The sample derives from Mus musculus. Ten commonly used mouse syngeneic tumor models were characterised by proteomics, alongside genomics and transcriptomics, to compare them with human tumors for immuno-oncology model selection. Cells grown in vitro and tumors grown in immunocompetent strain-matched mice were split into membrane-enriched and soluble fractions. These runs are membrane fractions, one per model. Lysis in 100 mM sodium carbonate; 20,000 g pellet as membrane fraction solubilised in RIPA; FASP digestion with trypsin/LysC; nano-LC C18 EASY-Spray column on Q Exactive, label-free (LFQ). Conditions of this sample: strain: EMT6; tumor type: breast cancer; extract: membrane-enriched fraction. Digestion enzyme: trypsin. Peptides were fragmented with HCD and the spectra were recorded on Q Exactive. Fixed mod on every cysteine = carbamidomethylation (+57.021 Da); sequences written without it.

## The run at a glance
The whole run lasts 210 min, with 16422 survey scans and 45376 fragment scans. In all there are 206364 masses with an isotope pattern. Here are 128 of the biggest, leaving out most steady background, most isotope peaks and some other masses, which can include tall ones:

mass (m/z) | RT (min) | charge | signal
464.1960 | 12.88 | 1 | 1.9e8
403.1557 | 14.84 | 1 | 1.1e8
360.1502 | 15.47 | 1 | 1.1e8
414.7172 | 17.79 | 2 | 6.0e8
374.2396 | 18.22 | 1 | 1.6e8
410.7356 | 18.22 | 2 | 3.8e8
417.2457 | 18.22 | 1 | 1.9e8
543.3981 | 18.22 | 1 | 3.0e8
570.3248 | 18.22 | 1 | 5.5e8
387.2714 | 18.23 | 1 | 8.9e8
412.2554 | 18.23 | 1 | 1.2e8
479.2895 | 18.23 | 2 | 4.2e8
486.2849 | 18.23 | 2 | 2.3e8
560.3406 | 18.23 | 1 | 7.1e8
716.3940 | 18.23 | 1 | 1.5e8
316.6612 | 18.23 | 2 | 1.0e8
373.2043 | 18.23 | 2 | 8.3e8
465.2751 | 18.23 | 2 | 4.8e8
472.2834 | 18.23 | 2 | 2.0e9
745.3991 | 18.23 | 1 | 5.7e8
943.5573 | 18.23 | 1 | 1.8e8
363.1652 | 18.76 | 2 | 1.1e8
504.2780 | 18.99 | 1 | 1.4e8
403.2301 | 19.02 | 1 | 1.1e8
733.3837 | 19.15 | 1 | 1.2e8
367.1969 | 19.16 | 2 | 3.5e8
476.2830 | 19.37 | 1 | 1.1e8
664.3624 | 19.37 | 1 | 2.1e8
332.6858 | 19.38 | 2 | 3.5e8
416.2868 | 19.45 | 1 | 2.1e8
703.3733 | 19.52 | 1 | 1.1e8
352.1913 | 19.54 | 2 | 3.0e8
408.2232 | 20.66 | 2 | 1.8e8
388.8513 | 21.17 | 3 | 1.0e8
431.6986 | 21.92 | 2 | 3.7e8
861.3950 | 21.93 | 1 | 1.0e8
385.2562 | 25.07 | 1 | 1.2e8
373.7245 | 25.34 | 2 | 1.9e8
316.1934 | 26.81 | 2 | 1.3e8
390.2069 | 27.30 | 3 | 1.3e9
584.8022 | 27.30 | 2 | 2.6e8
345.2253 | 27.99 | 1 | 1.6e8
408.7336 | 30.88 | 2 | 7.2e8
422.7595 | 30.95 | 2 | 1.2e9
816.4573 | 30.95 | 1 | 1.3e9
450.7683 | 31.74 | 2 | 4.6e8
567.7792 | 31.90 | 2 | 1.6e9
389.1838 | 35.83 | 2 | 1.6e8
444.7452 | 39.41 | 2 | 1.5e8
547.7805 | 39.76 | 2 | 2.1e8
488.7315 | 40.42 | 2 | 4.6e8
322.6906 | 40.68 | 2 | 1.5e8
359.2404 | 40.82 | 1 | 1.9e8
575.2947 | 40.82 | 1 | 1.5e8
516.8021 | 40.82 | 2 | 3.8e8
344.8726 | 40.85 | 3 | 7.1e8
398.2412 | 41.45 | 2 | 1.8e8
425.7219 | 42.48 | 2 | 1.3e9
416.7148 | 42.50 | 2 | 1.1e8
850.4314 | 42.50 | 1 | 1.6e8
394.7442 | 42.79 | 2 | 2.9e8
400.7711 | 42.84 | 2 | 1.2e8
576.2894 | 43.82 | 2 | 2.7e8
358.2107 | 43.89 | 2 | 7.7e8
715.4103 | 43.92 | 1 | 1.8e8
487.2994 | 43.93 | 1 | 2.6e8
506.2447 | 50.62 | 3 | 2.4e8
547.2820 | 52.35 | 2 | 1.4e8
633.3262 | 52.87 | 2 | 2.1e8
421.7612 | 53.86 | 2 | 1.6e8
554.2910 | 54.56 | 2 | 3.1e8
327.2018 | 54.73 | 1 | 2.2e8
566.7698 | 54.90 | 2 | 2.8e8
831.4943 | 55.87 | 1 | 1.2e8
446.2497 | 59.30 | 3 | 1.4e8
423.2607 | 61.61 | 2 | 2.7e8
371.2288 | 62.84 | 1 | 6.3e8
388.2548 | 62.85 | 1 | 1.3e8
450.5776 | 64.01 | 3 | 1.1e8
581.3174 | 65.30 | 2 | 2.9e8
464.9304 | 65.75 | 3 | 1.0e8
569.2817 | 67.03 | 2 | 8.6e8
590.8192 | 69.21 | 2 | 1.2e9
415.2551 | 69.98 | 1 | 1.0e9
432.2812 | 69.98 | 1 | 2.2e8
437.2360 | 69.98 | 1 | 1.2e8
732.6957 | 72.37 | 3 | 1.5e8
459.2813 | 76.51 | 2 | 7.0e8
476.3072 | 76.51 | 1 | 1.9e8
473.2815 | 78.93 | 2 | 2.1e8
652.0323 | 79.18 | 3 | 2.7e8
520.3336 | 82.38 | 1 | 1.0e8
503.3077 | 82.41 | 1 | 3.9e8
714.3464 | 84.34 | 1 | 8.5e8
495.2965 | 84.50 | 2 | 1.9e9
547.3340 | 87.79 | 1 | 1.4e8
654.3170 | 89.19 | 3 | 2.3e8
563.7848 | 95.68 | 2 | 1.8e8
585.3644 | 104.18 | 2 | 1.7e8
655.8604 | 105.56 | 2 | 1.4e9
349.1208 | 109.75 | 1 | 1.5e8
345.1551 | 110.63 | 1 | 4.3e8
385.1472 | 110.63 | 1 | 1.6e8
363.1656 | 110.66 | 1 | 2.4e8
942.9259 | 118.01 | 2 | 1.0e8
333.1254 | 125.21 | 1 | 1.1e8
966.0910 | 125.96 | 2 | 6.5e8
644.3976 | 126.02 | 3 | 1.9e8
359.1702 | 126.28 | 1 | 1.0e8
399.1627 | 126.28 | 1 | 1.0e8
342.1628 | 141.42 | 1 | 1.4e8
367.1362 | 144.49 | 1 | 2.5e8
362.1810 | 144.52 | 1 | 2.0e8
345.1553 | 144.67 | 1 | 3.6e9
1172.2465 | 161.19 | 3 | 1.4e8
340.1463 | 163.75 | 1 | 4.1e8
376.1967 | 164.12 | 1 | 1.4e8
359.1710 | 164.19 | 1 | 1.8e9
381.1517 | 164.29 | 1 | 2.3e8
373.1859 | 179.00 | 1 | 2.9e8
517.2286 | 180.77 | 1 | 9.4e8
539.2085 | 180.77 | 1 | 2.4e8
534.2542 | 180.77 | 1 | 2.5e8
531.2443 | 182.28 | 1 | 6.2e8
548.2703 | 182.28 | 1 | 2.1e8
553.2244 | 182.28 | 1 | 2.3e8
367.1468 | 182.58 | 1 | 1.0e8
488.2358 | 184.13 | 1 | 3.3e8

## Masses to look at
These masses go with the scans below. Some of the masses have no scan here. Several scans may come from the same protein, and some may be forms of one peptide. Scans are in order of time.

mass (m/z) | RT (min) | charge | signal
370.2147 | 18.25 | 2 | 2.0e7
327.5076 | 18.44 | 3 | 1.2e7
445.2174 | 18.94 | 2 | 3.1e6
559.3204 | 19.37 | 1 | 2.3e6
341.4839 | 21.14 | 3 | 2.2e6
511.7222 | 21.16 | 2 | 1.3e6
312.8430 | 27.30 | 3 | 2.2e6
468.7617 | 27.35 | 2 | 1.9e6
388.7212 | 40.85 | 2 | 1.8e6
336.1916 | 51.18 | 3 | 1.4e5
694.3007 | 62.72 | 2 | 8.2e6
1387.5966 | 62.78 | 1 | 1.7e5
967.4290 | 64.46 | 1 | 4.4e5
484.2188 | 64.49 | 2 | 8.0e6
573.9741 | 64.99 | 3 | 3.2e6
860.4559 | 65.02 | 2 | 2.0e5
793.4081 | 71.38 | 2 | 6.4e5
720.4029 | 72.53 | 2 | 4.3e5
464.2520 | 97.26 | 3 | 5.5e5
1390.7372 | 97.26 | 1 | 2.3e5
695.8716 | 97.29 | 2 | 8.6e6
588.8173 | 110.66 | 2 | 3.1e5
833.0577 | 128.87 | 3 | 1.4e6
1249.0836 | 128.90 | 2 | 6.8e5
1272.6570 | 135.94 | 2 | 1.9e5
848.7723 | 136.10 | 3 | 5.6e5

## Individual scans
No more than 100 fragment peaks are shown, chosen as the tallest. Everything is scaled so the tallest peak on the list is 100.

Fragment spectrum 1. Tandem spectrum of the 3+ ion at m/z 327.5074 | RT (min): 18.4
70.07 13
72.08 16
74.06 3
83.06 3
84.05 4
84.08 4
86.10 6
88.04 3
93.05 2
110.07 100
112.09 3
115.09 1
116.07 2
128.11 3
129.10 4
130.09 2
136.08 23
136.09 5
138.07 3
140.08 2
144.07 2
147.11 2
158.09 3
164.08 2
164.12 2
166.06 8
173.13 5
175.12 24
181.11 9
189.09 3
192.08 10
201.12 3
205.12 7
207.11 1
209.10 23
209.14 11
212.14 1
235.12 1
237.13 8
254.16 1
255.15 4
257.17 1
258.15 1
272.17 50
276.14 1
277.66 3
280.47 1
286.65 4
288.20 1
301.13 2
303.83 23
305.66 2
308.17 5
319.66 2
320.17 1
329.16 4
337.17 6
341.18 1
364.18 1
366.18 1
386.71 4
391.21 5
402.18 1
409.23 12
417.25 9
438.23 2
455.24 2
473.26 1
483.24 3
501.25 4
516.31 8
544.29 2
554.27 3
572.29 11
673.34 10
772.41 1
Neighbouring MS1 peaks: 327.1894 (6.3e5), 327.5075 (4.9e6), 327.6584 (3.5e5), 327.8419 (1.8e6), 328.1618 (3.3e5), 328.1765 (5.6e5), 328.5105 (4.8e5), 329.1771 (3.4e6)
Ions assigned: {"y1 +R": 175.12, "y2 +P": 272.17, "y3 +H": 409.23, "y3 2+": 205.12, "y4 2+ +Y": 286.65, "y5 +T": 673.34, "y5 2+": 337.17, "y6 +V": 772.41, "y6 2+": 386.71, "y7 2+ +H": 455.24, "y7 3+": 303.83, "b2 +AH": 209.10, "b3 +V": 308.17, "y1-NH3": 158.09, "y2-H2O": 254.16, "y2-NH3": 255.15, "b4-H2O": 391.21, "b5-H2O": 554.27, "a2": 181.11, "int VT-CO": 173.13, "int VT": 201.12, "int HV-CO": 209.14, "int HP": 235.12, "int HV": 237.13, "int YH": 301.13, "int TYH": 402.18, "int HVTY": 501.25, "imm. P": 70.07, "imm. V": 72.08, "imm. T": 74.06, "imm. H": 110.07, "imm. R-NH3": 112.09, "imm. Y": 136.08}
Candidate: AHVTYHPR
Probability correct: 0.99

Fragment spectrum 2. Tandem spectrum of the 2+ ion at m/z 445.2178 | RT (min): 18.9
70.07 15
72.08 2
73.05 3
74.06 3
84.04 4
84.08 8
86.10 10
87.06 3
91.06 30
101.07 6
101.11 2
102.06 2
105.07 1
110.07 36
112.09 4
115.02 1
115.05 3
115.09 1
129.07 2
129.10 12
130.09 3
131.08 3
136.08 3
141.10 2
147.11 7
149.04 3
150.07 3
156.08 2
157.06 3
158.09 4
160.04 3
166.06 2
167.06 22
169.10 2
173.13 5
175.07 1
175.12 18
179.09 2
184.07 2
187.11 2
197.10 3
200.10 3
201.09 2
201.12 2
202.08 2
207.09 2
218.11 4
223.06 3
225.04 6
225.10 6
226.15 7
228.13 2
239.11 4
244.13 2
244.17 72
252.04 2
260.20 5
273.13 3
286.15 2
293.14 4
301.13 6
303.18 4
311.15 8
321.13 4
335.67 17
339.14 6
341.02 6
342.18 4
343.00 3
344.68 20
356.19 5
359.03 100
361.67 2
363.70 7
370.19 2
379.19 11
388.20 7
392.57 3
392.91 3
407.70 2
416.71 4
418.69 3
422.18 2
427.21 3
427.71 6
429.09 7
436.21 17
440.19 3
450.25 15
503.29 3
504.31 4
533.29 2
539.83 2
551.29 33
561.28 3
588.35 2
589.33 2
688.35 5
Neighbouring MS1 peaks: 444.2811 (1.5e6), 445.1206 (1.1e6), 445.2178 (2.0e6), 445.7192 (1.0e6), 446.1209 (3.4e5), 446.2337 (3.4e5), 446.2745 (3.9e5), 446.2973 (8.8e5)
Ions assigned: {"y1 +R": 175.12, "y2 +Q": 303.18, "y3 +F": 450.25, "y4 +T": 551.29, "y5 +H": 688.35, "y5 2+": 344.68, "y6 2+ +S": 388.20, "y7 2+ +G": 416.71, "b2 +GG": 115.05, "b3 +S": 202.08, "b4 +H": 339.14, "b5 +T": 440.19, "y1-NH3": 158.09, "y2-NH3": 286.15, "y4-H2O": 533.29, "y5-H2O 2+": 335.67, "y6-H2O 2+": 379.19, "y7-H2O 2+": 407.70, "b3-H2O": 184.07, "b4-H2O": 321.13, "b5-H2O": 422.18, "a2": 87.06, "a4": 311.15, "prec-H2O 2+": 436.21, "imm. T": 74.06, "imm. Q-NH3": 84.04, "imm. Q": 101.07, "imm. H": 110.07, "imm. R-NH3": 112.09}
Candidate: GGSHTFQR
Probability correct: 0.99

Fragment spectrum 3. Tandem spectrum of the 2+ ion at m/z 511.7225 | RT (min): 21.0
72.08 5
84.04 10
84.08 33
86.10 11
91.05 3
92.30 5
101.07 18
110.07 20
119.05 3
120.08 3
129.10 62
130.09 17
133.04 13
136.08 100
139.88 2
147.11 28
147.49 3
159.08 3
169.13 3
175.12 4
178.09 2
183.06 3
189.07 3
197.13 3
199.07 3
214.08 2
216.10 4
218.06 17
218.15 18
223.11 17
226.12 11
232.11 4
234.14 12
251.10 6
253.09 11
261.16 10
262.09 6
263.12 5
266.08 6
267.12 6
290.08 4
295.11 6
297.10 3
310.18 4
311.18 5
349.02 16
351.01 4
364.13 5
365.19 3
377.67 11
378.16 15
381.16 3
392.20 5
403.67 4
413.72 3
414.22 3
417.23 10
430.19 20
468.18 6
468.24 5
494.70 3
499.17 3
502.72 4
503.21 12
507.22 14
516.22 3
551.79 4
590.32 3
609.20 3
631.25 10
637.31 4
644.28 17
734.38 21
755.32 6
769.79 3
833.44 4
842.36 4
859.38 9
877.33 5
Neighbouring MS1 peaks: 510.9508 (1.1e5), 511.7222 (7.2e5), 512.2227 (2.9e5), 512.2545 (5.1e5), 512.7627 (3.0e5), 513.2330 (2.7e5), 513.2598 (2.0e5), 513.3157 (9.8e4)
Ions assigned: {"y1 +K": 147.11, "y2 +N": 261.16, "y3 +M": 392.20, "y4 +D": 507.22, "y5 +H": 644.28, "y7 +SQ": 859.38, "y7 2+": 430.19, "b2 +YS": 251.10, "b4 +QH": 516.22, "b5 +D": 631.25, "y1-H2O": 129.10, "y1-NH3": 130.09, "y6-NH3": 755.32, "y6-H2O 2+": 377.67, "y6-NH3 2+": 378.16, "y7-NH3": 842.36, "a2": 223.11, "prec-H2O 2+": 502.72, "prec-NH3 2+": 503.21, "int SQ": 216.10, "int HD": 253.09, "int SQHD": 468.18, "imm. Q-NH3": 84.04, "imm. K-NH3": 84.08, "imm. Q": 101.07, "imm. H": 110.07, "imm. Y": 136.08}
Candidate: YSQHDMNK
Probability correct: 0.99

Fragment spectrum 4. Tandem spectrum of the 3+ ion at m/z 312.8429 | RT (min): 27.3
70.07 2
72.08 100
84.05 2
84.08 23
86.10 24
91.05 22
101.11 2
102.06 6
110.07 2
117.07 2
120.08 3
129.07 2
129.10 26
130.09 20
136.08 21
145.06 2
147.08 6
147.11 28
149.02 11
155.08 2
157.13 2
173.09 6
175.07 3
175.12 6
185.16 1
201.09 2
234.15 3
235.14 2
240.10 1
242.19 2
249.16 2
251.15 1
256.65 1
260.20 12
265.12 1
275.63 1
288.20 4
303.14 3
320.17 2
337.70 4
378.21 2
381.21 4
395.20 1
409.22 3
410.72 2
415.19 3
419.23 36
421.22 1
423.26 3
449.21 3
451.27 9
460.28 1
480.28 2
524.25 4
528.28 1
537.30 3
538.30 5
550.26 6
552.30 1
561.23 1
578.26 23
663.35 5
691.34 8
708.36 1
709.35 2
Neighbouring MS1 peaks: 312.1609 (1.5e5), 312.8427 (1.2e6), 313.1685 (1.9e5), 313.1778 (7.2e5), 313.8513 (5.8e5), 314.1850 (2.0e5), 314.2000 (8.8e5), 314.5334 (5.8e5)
Ions assigned: {"y1 +K": 147.11, "y2 +L": 260.20, "y5 2+ +REE": 337.70, "y6 2+ +Y": 419.23, "y1-H2O": 129.10, "y1-NH3": 130.09, "y2-H2O": 242.19, "y6-NH3 2+": 410.72, "a2": 235.14, "int YR": 320.17, "int REE": 415.19, "int YRE": 449.21, "int REEL": 528.28, "int YREE": 578.26, "imm. V": 72.08, "imm. E-H2O": 84.05, "imm. K-NH3": 84.08, "imm. L/I": 86.10, "imm. K": 101.11, "imm. E": 102.06, "imm. Y": 136.08}
Candidate: VYREELK
Probability correct: 0.95

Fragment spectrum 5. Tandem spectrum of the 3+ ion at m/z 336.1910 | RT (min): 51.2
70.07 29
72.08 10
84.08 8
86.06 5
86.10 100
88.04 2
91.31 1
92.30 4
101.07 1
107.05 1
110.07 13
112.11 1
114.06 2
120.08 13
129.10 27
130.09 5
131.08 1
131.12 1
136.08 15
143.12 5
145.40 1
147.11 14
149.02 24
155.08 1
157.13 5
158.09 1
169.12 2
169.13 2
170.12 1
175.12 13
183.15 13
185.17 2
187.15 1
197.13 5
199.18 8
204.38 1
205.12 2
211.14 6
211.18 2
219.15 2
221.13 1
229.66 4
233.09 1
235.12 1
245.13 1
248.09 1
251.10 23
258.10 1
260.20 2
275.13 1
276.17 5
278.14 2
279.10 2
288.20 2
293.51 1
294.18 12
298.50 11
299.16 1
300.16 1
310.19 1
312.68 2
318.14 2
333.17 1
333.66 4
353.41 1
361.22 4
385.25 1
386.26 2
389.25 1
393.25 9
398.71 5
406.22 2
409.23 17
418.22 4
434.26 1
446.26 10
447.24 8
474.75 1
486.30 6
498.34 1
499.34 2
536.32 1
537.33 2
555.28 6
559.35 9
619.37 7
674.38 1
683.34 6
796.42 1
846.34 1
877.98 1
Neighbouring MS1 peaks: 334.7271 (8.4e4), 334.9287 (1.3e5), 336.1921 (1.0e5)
Ions assigned: {"y1 +R": 175.12, "y3 +GW": 418.22, "y4 +H": 555.28, "y4 2+": 278.14, "y5 +Q": 683.34, "y6 +L": 796.42, "y6 2+": 398.71, "y7 2+ +P": 447.24, "y7 3+": 298.50, "b2 +LP": 211.14, "y1-NH3": 158.09, "y5-NH3 2+": 333.66, "a2": 183.15, "imm. P": 70.07, "imm. L/I": 86.10, "imm. Q": 101.07, "imm. H": 110.07}
Candidate: LPLQHGWR
Probability correct: 0.99
Likely co-fragmented peptide: IKFPLPHR, 3+, precursor 336.54. Ions: b3 389.25, y3 409.23, b4 486.30, y5 619.37

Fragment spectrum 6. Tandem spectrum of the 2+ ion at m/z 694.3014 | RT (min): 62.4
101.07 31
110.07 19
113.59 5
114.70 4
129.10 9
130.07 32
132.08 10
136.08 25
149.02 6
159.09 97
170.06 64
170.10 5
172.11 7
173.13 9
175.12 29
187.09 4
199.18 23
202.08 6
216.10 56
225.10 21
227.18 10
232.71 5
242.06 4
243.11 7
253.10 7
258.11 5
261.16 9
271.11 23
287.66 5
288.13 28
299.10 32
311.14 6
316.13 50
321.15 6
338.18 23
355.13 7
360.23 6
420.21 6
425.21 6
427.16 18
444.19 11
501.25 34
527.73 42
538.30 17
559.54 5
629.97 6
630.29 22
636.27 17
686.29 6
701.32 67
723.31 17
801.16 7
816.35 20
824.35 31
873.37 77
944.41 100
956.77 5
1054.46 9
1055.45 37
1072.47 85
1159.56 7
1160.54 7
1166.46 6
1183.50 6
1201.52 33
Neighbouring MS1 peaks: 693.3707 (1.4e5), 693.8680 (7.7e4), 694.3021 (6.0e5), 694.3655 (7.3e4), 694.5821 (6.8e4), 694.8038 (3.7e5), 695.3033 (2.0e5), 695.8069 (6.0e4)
Ions assigned: {"y1 +R": 175.12, "y2 +Y": 338.18, "y3 +Y": 501.25, "y4 +E": 630.29, "y5 +A": 701.32, "y6 +D": 816.35, "y7 +G": 873.37, "y8 +A": 944.41, "y9 +Q": 1072.47, "y10 +E": 1201.52, "b2 +WE": 316.13, "b3 +Q": 444.19, "y9-H2O": 1054.46, "y9-NH3": 1055.45, "y9-H2O 2+": 527.73, "y10-H2O": 1183.50, "b3-NH3": 427.16, "a2": 288.13, "int EQ": 258.11, "imm. Q": 101.07, "imm. Y": 136.08, "imm. W": 159.09}
Candidate: WEQAGDAEYYR
Probability correct: 0.99

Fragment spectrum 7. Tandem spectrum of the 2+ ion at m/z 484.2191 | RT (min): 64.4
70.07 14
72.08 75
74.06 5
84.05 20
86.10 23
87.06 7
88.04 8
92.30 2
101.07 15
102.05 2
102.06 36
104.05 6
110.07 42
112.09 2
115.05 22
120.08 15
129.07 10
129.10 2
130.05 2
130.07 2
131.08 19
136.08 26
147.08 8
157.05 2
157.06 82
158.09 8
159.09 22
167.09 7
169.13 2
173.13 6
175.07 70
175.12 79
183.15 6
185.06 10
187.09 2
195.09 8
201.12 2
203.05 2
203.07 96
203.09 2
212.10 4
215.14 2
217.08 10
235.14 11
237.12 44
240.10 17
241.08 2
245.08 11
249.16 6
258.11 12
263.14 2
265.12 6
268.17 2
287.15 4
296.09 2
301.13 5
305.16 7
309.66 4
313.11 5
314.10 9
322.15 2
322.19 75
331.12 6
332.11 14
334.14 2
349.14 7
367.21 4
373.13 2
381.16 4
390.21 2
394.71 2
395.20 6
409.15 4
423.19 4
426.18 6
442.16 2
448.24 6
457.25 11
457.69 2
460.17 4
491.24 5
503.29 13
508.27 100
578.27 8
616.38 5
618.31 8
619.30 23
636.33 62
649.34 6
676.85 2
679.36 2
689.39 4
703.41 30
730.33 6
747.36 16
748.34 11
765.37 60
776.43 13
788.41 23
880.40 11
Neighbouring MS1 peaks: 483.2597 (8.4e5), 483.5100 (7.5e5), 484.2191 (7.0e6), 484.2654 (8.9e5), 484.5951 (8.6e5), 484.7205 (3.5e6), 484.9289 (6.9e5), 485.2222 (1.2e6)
Ions assigned: {"y1 +R": 175.12, "y2 +F": 322.19, "y3 +W": 508.27, "y4 +Q": 636.33, "y5 +E": 765.37, "y6 +D": 880.40, "b2 +SD": 203.07, "b3 +E": 332.11, "b4 +Q": 460.17, "y1-NH3": 158.09, "y2-NH3": 305.16, "y3-NH3": 491.24, "y4-H2O": 618.31, "y4-NH3": 619.30, "y5-H2O": 747.36, "y5-NH3": 748.34, "b2-H2O": 185.06, "b3-H2O": 314.10, "b4-H2O": 442.16, "a2": 175.07, "int DE-CO": 217.08, "int EQ-H2O": 240.10, "int DE": 245.08, "int EQ": 258.11, "int DEQ": 373.13, "imm. E-H2O": 84.05, "imm. D": 88.04, "imm. Q": 101.07, "imm. E": 102.06, "imm. R-NH3": 112.09, "imm. F": 120.08, "imm. W": 159.09}
Candidate: SDEQWFR
Probability correct: 0.99

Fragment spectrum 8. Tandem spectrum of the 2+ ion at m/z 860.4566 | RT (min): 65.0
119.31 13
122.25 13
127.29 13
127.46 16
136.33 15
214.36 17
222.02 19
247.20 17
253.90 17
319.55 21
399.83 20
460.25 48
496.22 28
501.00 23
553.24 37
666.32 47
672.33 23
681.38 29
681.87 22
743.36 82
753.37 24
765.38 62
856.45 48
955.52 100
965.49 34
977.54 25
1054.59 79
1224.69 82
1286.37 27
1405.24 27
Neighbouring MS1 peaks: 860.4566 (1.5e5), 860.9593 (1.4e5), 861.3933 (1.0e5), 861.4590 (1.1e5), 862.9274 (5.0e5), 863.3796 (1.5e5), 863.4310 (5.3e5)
Ions assigned: {"y4": 460.25, "y6 +PD": 672.33, "y7 +A": 743.36, "y8 +I": 856.45, "y9 +V": 955.52, "y10 +V": 1054.59, "y12 +GL": 1224.69, "y13 2+ +H": 681.38, "b5": 496.22, "b6 +G": 553.24, "b7 +L": 666.32, "b8 +V": 765.38, "b10 +VI": 977.54}
Candidate: AASEHGLVVIAPDTSPR
Probability correct: 0.99

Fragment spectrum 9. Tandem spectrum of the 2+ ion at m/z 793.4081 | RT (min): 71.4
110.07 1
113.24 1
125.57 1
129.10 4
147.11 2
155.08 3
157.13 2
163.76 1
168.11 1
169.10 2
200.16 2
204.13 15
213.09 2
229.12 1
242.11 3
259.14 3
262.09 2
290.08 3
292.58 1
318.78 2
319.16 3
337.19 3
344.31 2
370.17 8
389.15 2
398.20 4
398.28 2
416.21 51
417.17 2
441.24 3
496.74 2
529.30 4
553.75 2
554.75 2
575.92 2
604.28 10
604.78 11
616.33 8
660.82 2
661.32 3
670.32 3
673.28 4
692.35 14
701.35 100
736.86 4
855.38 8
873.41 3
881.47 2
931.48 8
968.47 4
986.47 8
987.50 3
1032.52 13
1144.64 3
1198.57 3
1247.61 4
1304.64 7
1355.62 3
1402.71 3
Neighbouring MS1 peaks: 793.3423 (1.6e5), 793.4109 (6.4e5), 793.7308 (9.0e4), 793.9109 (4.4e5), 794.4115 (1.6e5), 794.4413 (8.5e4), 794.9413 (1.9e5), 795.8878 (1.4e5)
Ions assigned: {"y1 +K": 147.11, "y2 +G": 204.13, "y3 +D": 319.16, "y4 +P": 416.21, "y5 +L": 529.30, "y6 +S": 616.33, "y9 +SDL": 931.48, "y10 +T": 1032.52, "y12 +SQ": 1247.61, "y13 +G": 1304.64, "y14 2+ +P": 701.35, "y15 2+ +A": 736.86, "y1-H2O": 129.10, "y4-H2O": 398.20, "y14-H2O 2+": 692.35, "a2": 157.13, "int PG": 155.08, "int AP": 169.10, "int PD": 213.09, "int DL": 229.12, "int PGS": 242.11, "int PGSQ": 370.17}
Candidate: LAPGSQTSDLSLPDGK
Probability correct: 0.99

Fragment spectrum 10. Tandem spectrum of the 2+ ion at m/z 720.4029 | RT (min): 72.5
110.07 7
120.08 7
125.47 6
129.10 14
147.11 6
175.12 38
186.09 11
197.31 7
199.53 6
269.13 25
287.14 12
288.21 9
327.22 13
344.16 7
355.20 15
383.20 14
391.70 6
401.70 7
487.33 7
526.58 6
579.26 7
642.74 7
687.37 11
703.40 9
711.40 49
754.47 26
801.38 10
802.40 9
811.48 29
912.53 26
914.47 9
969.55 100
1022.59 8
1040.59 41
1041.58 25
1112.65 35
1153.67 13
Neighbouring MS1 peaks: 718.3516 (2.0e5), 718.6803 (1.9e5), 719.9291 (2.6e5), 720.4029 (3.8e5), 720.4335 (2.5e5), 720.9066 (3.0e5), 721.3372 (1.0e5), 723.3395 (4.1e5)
Ions assigned: {"y1 +R": 175.12, "y2 +L": 288.21, "y6": 754.47, "y7 +G": 811.48, "y8 +T": 912.53, "y9 +G": 969.55, "y10 +A": 1040.59, "y11 +L": 1153.67, "b2 +QG": 186.09, "b3 +T": 287.14, "y10-H2O": 1022.59, "b3-H2O": 269.13, "b4-NH3": 383.20, "prec-H2O 2+": 711.40}
Candidate: QGTLAGTGPQLQLR
Probability correct: 0.99

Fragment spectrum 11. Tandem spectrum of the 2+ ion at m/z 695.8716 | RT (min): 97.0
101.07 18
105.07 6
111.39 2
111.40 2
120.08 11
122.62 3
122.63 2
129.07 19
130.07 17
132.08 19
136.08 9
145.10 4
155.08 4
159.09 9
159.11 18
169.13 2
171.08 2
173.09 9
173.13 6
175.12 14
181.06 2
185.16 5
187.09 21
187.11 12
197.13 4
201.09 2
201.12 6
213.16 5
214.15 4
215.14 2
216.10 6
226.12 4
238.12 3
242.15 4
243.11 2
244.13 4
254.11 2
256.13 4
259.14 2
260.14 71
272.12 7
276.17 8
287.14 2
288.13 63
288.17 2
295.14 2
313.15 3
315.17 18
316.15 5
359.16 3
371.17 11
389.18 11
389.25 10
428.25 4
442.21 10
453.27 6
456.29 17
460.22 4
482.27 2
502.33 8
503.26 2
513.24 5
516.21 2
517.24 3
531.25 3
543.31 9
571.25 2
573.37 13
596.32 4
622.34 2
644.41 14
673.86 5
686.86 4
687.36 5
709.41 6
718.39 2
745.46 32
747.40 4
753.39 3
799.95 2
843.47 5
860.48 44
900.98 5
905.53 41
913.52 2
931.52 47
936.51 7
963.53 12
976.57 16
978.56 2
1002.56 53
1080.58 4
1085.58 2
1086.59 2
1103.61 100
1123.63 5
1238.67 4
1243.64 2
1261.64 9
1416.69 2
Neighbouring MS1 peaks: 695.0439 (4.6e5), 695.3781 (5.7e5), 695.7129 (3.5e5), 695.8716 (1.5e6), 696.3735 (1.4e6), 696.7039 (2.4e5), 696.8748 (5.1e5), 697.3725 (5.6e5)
Ions assigned: {"y1 +R": 175.12, "y2 +T": 276.17, "y3 +I": 389.25, "y4 +L": 502.33, "y5 +A": 573.37, "y6 +A": 644.41, "y7 +T": 745.46, "y8 +D": 860.48, "y9 +A": 931.52, "y10 +A": 1002.56, "y11 +T": 1103.61, "b2 +TW": 288.13, "b3 +T": 389.18, "b4 +A": 460.22, "b5 +A": 531.25, "y2-NH3": 259.14, "y9-H2O": 913.52, "y11-H2O 2+": 543.31, "b3-H2O": 371.17, "b4-H2O": 442.21, "b5-H2O": 513.24, "a2": 260.14, "a5": 503.26, "prec-H2O 2+": 686.86, "prec-NH3 2+": 687.36, "int TA-CO": 145.10, "int TA-H2O": 155.08, "int TA": 173.09, "int IT-H2O": 197.13, "int IT": 215.14, "int TAA-H2O": 226.12, "int TAA": 244.13, "int TAAD": 359.16, "imm. W": 159.09}
Candidate: TWTAADTAALITR
Probability correct: 0.99

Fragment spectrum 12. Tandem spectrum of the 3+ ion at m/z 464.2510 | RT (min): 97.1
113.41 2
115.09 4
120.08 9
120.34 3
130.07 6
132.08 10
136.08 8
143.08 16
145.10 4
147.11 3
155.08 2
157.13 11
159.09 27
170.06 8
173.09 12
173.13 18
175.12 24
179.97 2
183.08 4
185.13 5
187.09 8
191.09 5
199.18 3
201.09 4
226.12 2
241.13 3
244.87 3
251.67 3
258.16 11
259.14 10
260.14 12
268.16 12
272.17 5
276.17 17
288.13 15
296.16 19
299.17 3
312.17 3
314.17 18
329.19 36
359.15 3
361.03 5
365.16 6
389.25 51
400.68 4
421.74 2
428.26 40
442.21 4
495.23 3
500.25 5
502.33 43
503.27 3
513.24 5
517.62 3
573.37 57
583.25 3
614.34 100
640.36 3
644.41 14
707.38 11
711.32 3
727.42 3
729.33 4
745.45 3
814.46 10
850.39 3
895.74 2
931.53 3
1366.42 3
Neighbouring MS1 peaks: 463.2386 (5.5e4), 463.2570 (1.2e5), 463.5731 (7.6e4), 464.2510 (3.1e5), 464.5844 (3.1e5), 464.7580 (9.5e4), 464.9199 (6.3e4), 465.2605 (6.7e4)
The same neutral mass as scan 11, in a different charge state and at about the same time. Recurring here: that scan's y1, y2, y3, y4, y5, y6, y7 and y9.
Ions assigned: {"y1 +R": 175.12, "y2 +T": 276.17, "y3 +I": 389.25, "y4 +L": 502.33, "y4 2+": 251.67, "y5 +A": 573.37, "y6 +A": 644.41, "y7 +T": 745.45, "y9 +AD": 931.53, "b2 +TW": 288.13, "y2-H2O": 258.16, "y2-NH3": 259.14, "y8-H2O 2+": 421.74, "b4-H2O": 442.21, "b5-H2O": 513.24, "b7-H2O": 729.33, "a2": 260.14, "int TAAD": 359.15, "imm. W": 159.09}
Candidate: TWTAADTAALITR
Probability correct: 0.99

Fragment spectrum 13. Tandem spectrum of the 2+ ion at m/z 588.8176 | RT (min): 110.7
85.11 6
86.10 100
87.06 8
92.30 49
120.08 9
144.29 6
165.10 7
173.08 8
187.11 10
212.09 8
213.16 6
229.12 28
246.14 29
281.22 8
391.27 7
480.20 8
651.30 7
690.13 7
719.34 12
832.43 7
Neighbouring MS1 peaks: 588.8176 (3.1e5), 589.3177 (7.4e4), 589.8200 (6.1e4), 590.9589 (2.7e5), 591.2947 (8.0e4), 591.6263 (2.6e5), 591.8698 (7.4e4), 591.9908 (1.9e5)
Ions assigned: {"y2 +NL": 246.14, "b6": 719.34, "b7 +L": 832.43, "y2-NH3": 229.12, "int VS": 187.11, "int LV": 213.16, "imm. L/I": 86.10, "imm. N": 87.06, "imm. F": 120.08}
Candidate: QFVSQELVNL
Probability correct: 0.90

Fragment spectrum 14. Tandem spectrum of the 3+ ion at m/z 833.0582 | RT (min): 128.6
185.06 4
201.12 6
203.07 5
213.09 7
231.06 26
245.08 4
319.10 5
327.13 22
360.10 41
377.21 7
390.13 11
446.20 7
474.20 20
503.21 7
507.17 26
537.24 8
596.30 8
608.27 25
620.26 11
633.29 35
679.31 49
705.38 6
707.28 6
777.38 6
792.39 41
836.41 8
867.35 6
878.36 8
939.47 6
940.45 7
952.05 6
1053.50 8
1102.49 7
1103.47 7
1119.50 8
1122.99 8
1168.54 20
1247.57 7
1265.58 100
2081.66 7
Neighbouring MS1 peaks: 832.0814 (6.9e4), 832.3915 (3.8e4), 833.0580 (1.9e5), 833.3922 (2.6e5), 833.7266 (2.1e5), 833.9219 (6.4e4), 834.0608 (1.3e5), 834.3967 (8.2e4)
Ions assigned: {"y3 +TEK": 377.21, "y4 +C": 537.24, "y5 +A": 608.27, "y6 +A": 679.31, "y7 +I": 792.39, "y8 +F": 939.47, "y9 +N": 1053.50, "y10 +D": 1168.54, "y11 +P": 1265.58, "y11 2+": 633.29, "b2 +DD": 231.06, "b3 +E": 360.10, "b4 +F": 507.17, "b5 +L": 620.26, "b6 +S": 707.28, "b8 +NG": 878.36, "b10 +QL": 1119.50, "y11-H2O": 1247.57, "b10-NH3": 1102.49, "a2": 203.07, "int LS": 201.12, "int DE": 245.08, "int PDN": 327.13, "int PDNF": 474.20}
Candidate: DDEFLSNGQLLPDNFIAACTEK
Probability correct: 0.99

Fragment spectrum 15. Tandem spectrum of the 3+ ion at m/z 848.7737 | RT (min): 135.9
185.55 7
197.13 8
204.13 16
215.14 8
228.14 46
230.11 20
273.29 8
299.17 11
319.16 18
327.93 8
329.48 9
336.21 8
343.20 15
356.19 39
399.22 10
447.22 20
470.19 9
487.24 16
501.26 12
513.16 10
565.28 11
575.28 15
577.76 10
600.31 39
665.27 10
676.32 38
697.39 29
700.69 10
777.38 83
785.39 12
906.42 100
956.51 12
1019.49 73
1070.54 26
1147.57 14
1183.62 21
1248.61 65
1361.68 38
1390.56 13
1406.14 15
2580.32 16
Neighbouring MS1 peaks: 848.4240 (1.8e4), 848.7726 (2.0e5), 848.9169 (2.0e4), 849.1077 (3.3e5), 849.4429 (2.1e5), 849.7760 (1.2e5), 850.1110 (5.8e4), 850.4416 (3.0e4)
Ions assigned: {"y2 +GK": 204.13, "y3 +D": 319.16, "y4 +Q": 447.22, "y5 +Q": 575.28, "y6 +T": 676.32, "y7 +T": 777.38, "y8 +E": 906.42, "y9 +L": 1019.49, "y10 +Q": 1147.57, "y11 +T": 1248.61, "y12 +I": 1361.68, "b2 +VQ": 228.14, "b3 +Q": 356.19, "b4 +M": 487.24, "b5 +I": 600.31, "b7 +GQ": 785.39, "b10 +IDG": 1070.54, "b11 +L": 1183.62, "y10-H2O 2+": 565.28, "int IT-H2O": 197.13, "int IT": 215.14, "int TQ": 230.11, "int ITQ": 343.20, "int IDGL": 399.22}
Candidate: VQQMIGQIDGLITQLETTQQDGK
Probability correct: 0.99

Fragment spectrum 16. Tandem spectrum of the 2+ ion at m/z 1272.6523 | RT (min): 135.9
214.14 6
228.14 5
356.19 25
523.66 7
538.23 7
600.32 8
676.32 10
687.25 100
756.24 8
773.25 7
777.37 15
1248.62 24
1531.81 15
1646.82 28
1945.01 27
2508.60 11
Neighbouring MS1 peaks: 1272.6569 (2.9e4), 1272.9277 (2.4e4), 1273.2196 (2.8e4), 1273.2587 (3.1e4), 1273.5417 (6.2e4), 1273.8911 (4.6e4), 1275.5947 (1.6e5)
Same neutral mass as scan 15, at another charge and at about the same time. The peaks in common include scan 15's b2, b3, b5, y6, y7 and y11.
Ions assigned: {"y6": 676.32, "y7 +T": 777.37, "y11": 1248.62, "y14 +GLI": 1531.81, "y15 +D": 1646.82, "y18 +GQI": 1945.01, "b2 +VQ": 228.14, "b3 +Q": 356.19, "b5 +MI": 600.32}
Candidate: VQQMIGQIDGLITQLETTQQDGK
Probability correct: 0.90

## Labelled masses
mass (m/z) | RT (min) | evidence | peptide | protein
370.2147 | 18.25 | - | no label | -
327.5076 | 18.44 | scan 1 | AHVTYHPR | H2-K1
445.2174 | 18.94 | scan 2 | GGSHTFQR | H2-K1
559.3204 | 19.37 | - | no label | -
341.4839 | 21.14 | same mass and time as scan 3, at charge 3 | YSQHDMNK | Anxa1
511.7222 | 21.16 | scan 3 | YSQHDMNK | Anxa1
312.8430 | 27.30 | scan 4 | VYREELK | Anxa1
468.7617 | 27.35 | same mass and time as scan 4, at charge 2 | VYREELK | Anxa1
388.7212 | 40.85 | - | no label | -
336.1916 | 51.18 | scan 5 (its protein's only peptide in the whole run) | LPLQHGWR | Baz2a (rests on one peptide)
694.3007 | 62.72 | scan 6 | WEQAGDAEYYR | H2-K1
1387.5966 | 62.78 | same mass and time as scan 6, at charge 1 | WEQAGDAEYYR | H2-K1
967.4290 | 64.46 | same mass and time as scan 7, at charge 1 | SDEQWFR | H2-K1
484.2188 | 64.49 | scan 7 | SDEQWFR | H2-K1
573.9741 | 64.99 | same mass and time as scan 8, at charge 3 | AASEHGLVVIAPDTSPR | Esd
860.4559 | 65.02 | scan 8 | AASEHGLVVIAPDTSPR | Esd
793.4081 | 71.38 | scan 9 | LAPGSQTSDLSLPDGK | H2-K1
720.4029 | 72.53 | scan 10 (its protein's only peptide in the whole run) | QGTLAGTGPQLQLR | Gpr39 (rests on one peptide)
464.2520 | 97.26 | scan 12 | TWTAADTAALITR | H2-K1
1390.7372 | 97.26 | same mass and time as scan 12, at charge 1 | TWTAADTAALITR | H2-K1
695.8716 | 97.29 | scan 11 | TWTAADTAALITR | H2-K1
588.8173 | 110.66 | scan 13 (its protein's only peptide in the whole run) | QFVSQELVNL | Abhd17b (rests on one peptide)
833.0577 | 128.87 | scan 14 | DDEFLSNGQLLPDNFIAACTEK | Esd
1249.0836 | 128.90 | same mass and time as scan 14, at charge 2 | DDEFLSNGQLLPDNFIAACTEK | Esd
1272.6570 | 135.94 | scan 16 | VQQMIGQIDGLITQLETTQQDGK | Letm1
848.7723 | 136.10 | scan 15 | VQQMIGQIDGLITQLETTQQDGK | Letm1

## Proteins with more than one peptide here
- Scans 1, 2, 6, 7, 9, 11 and 12: 6 peptides of H-2 class I histocompatibility antigen, K-D alpha chain (H2-K1, P01902). These scans cover residues 90-96, 111-118, 153-165, 168-178, 208-215 and 343-358 of its 368 residues.
- Scans 3 and 4: 2 peptides of Annexin A1 (Anxa1, P10107). These scans cover residues 155-161 and 243-250 of its 346 residues.
- Scans 8 and 14: 2 peptides of S-formylglutathione hydrolase (Esd, Q9R0P3). These scans cover residues 70-86 and 225-246 of its 282 residues.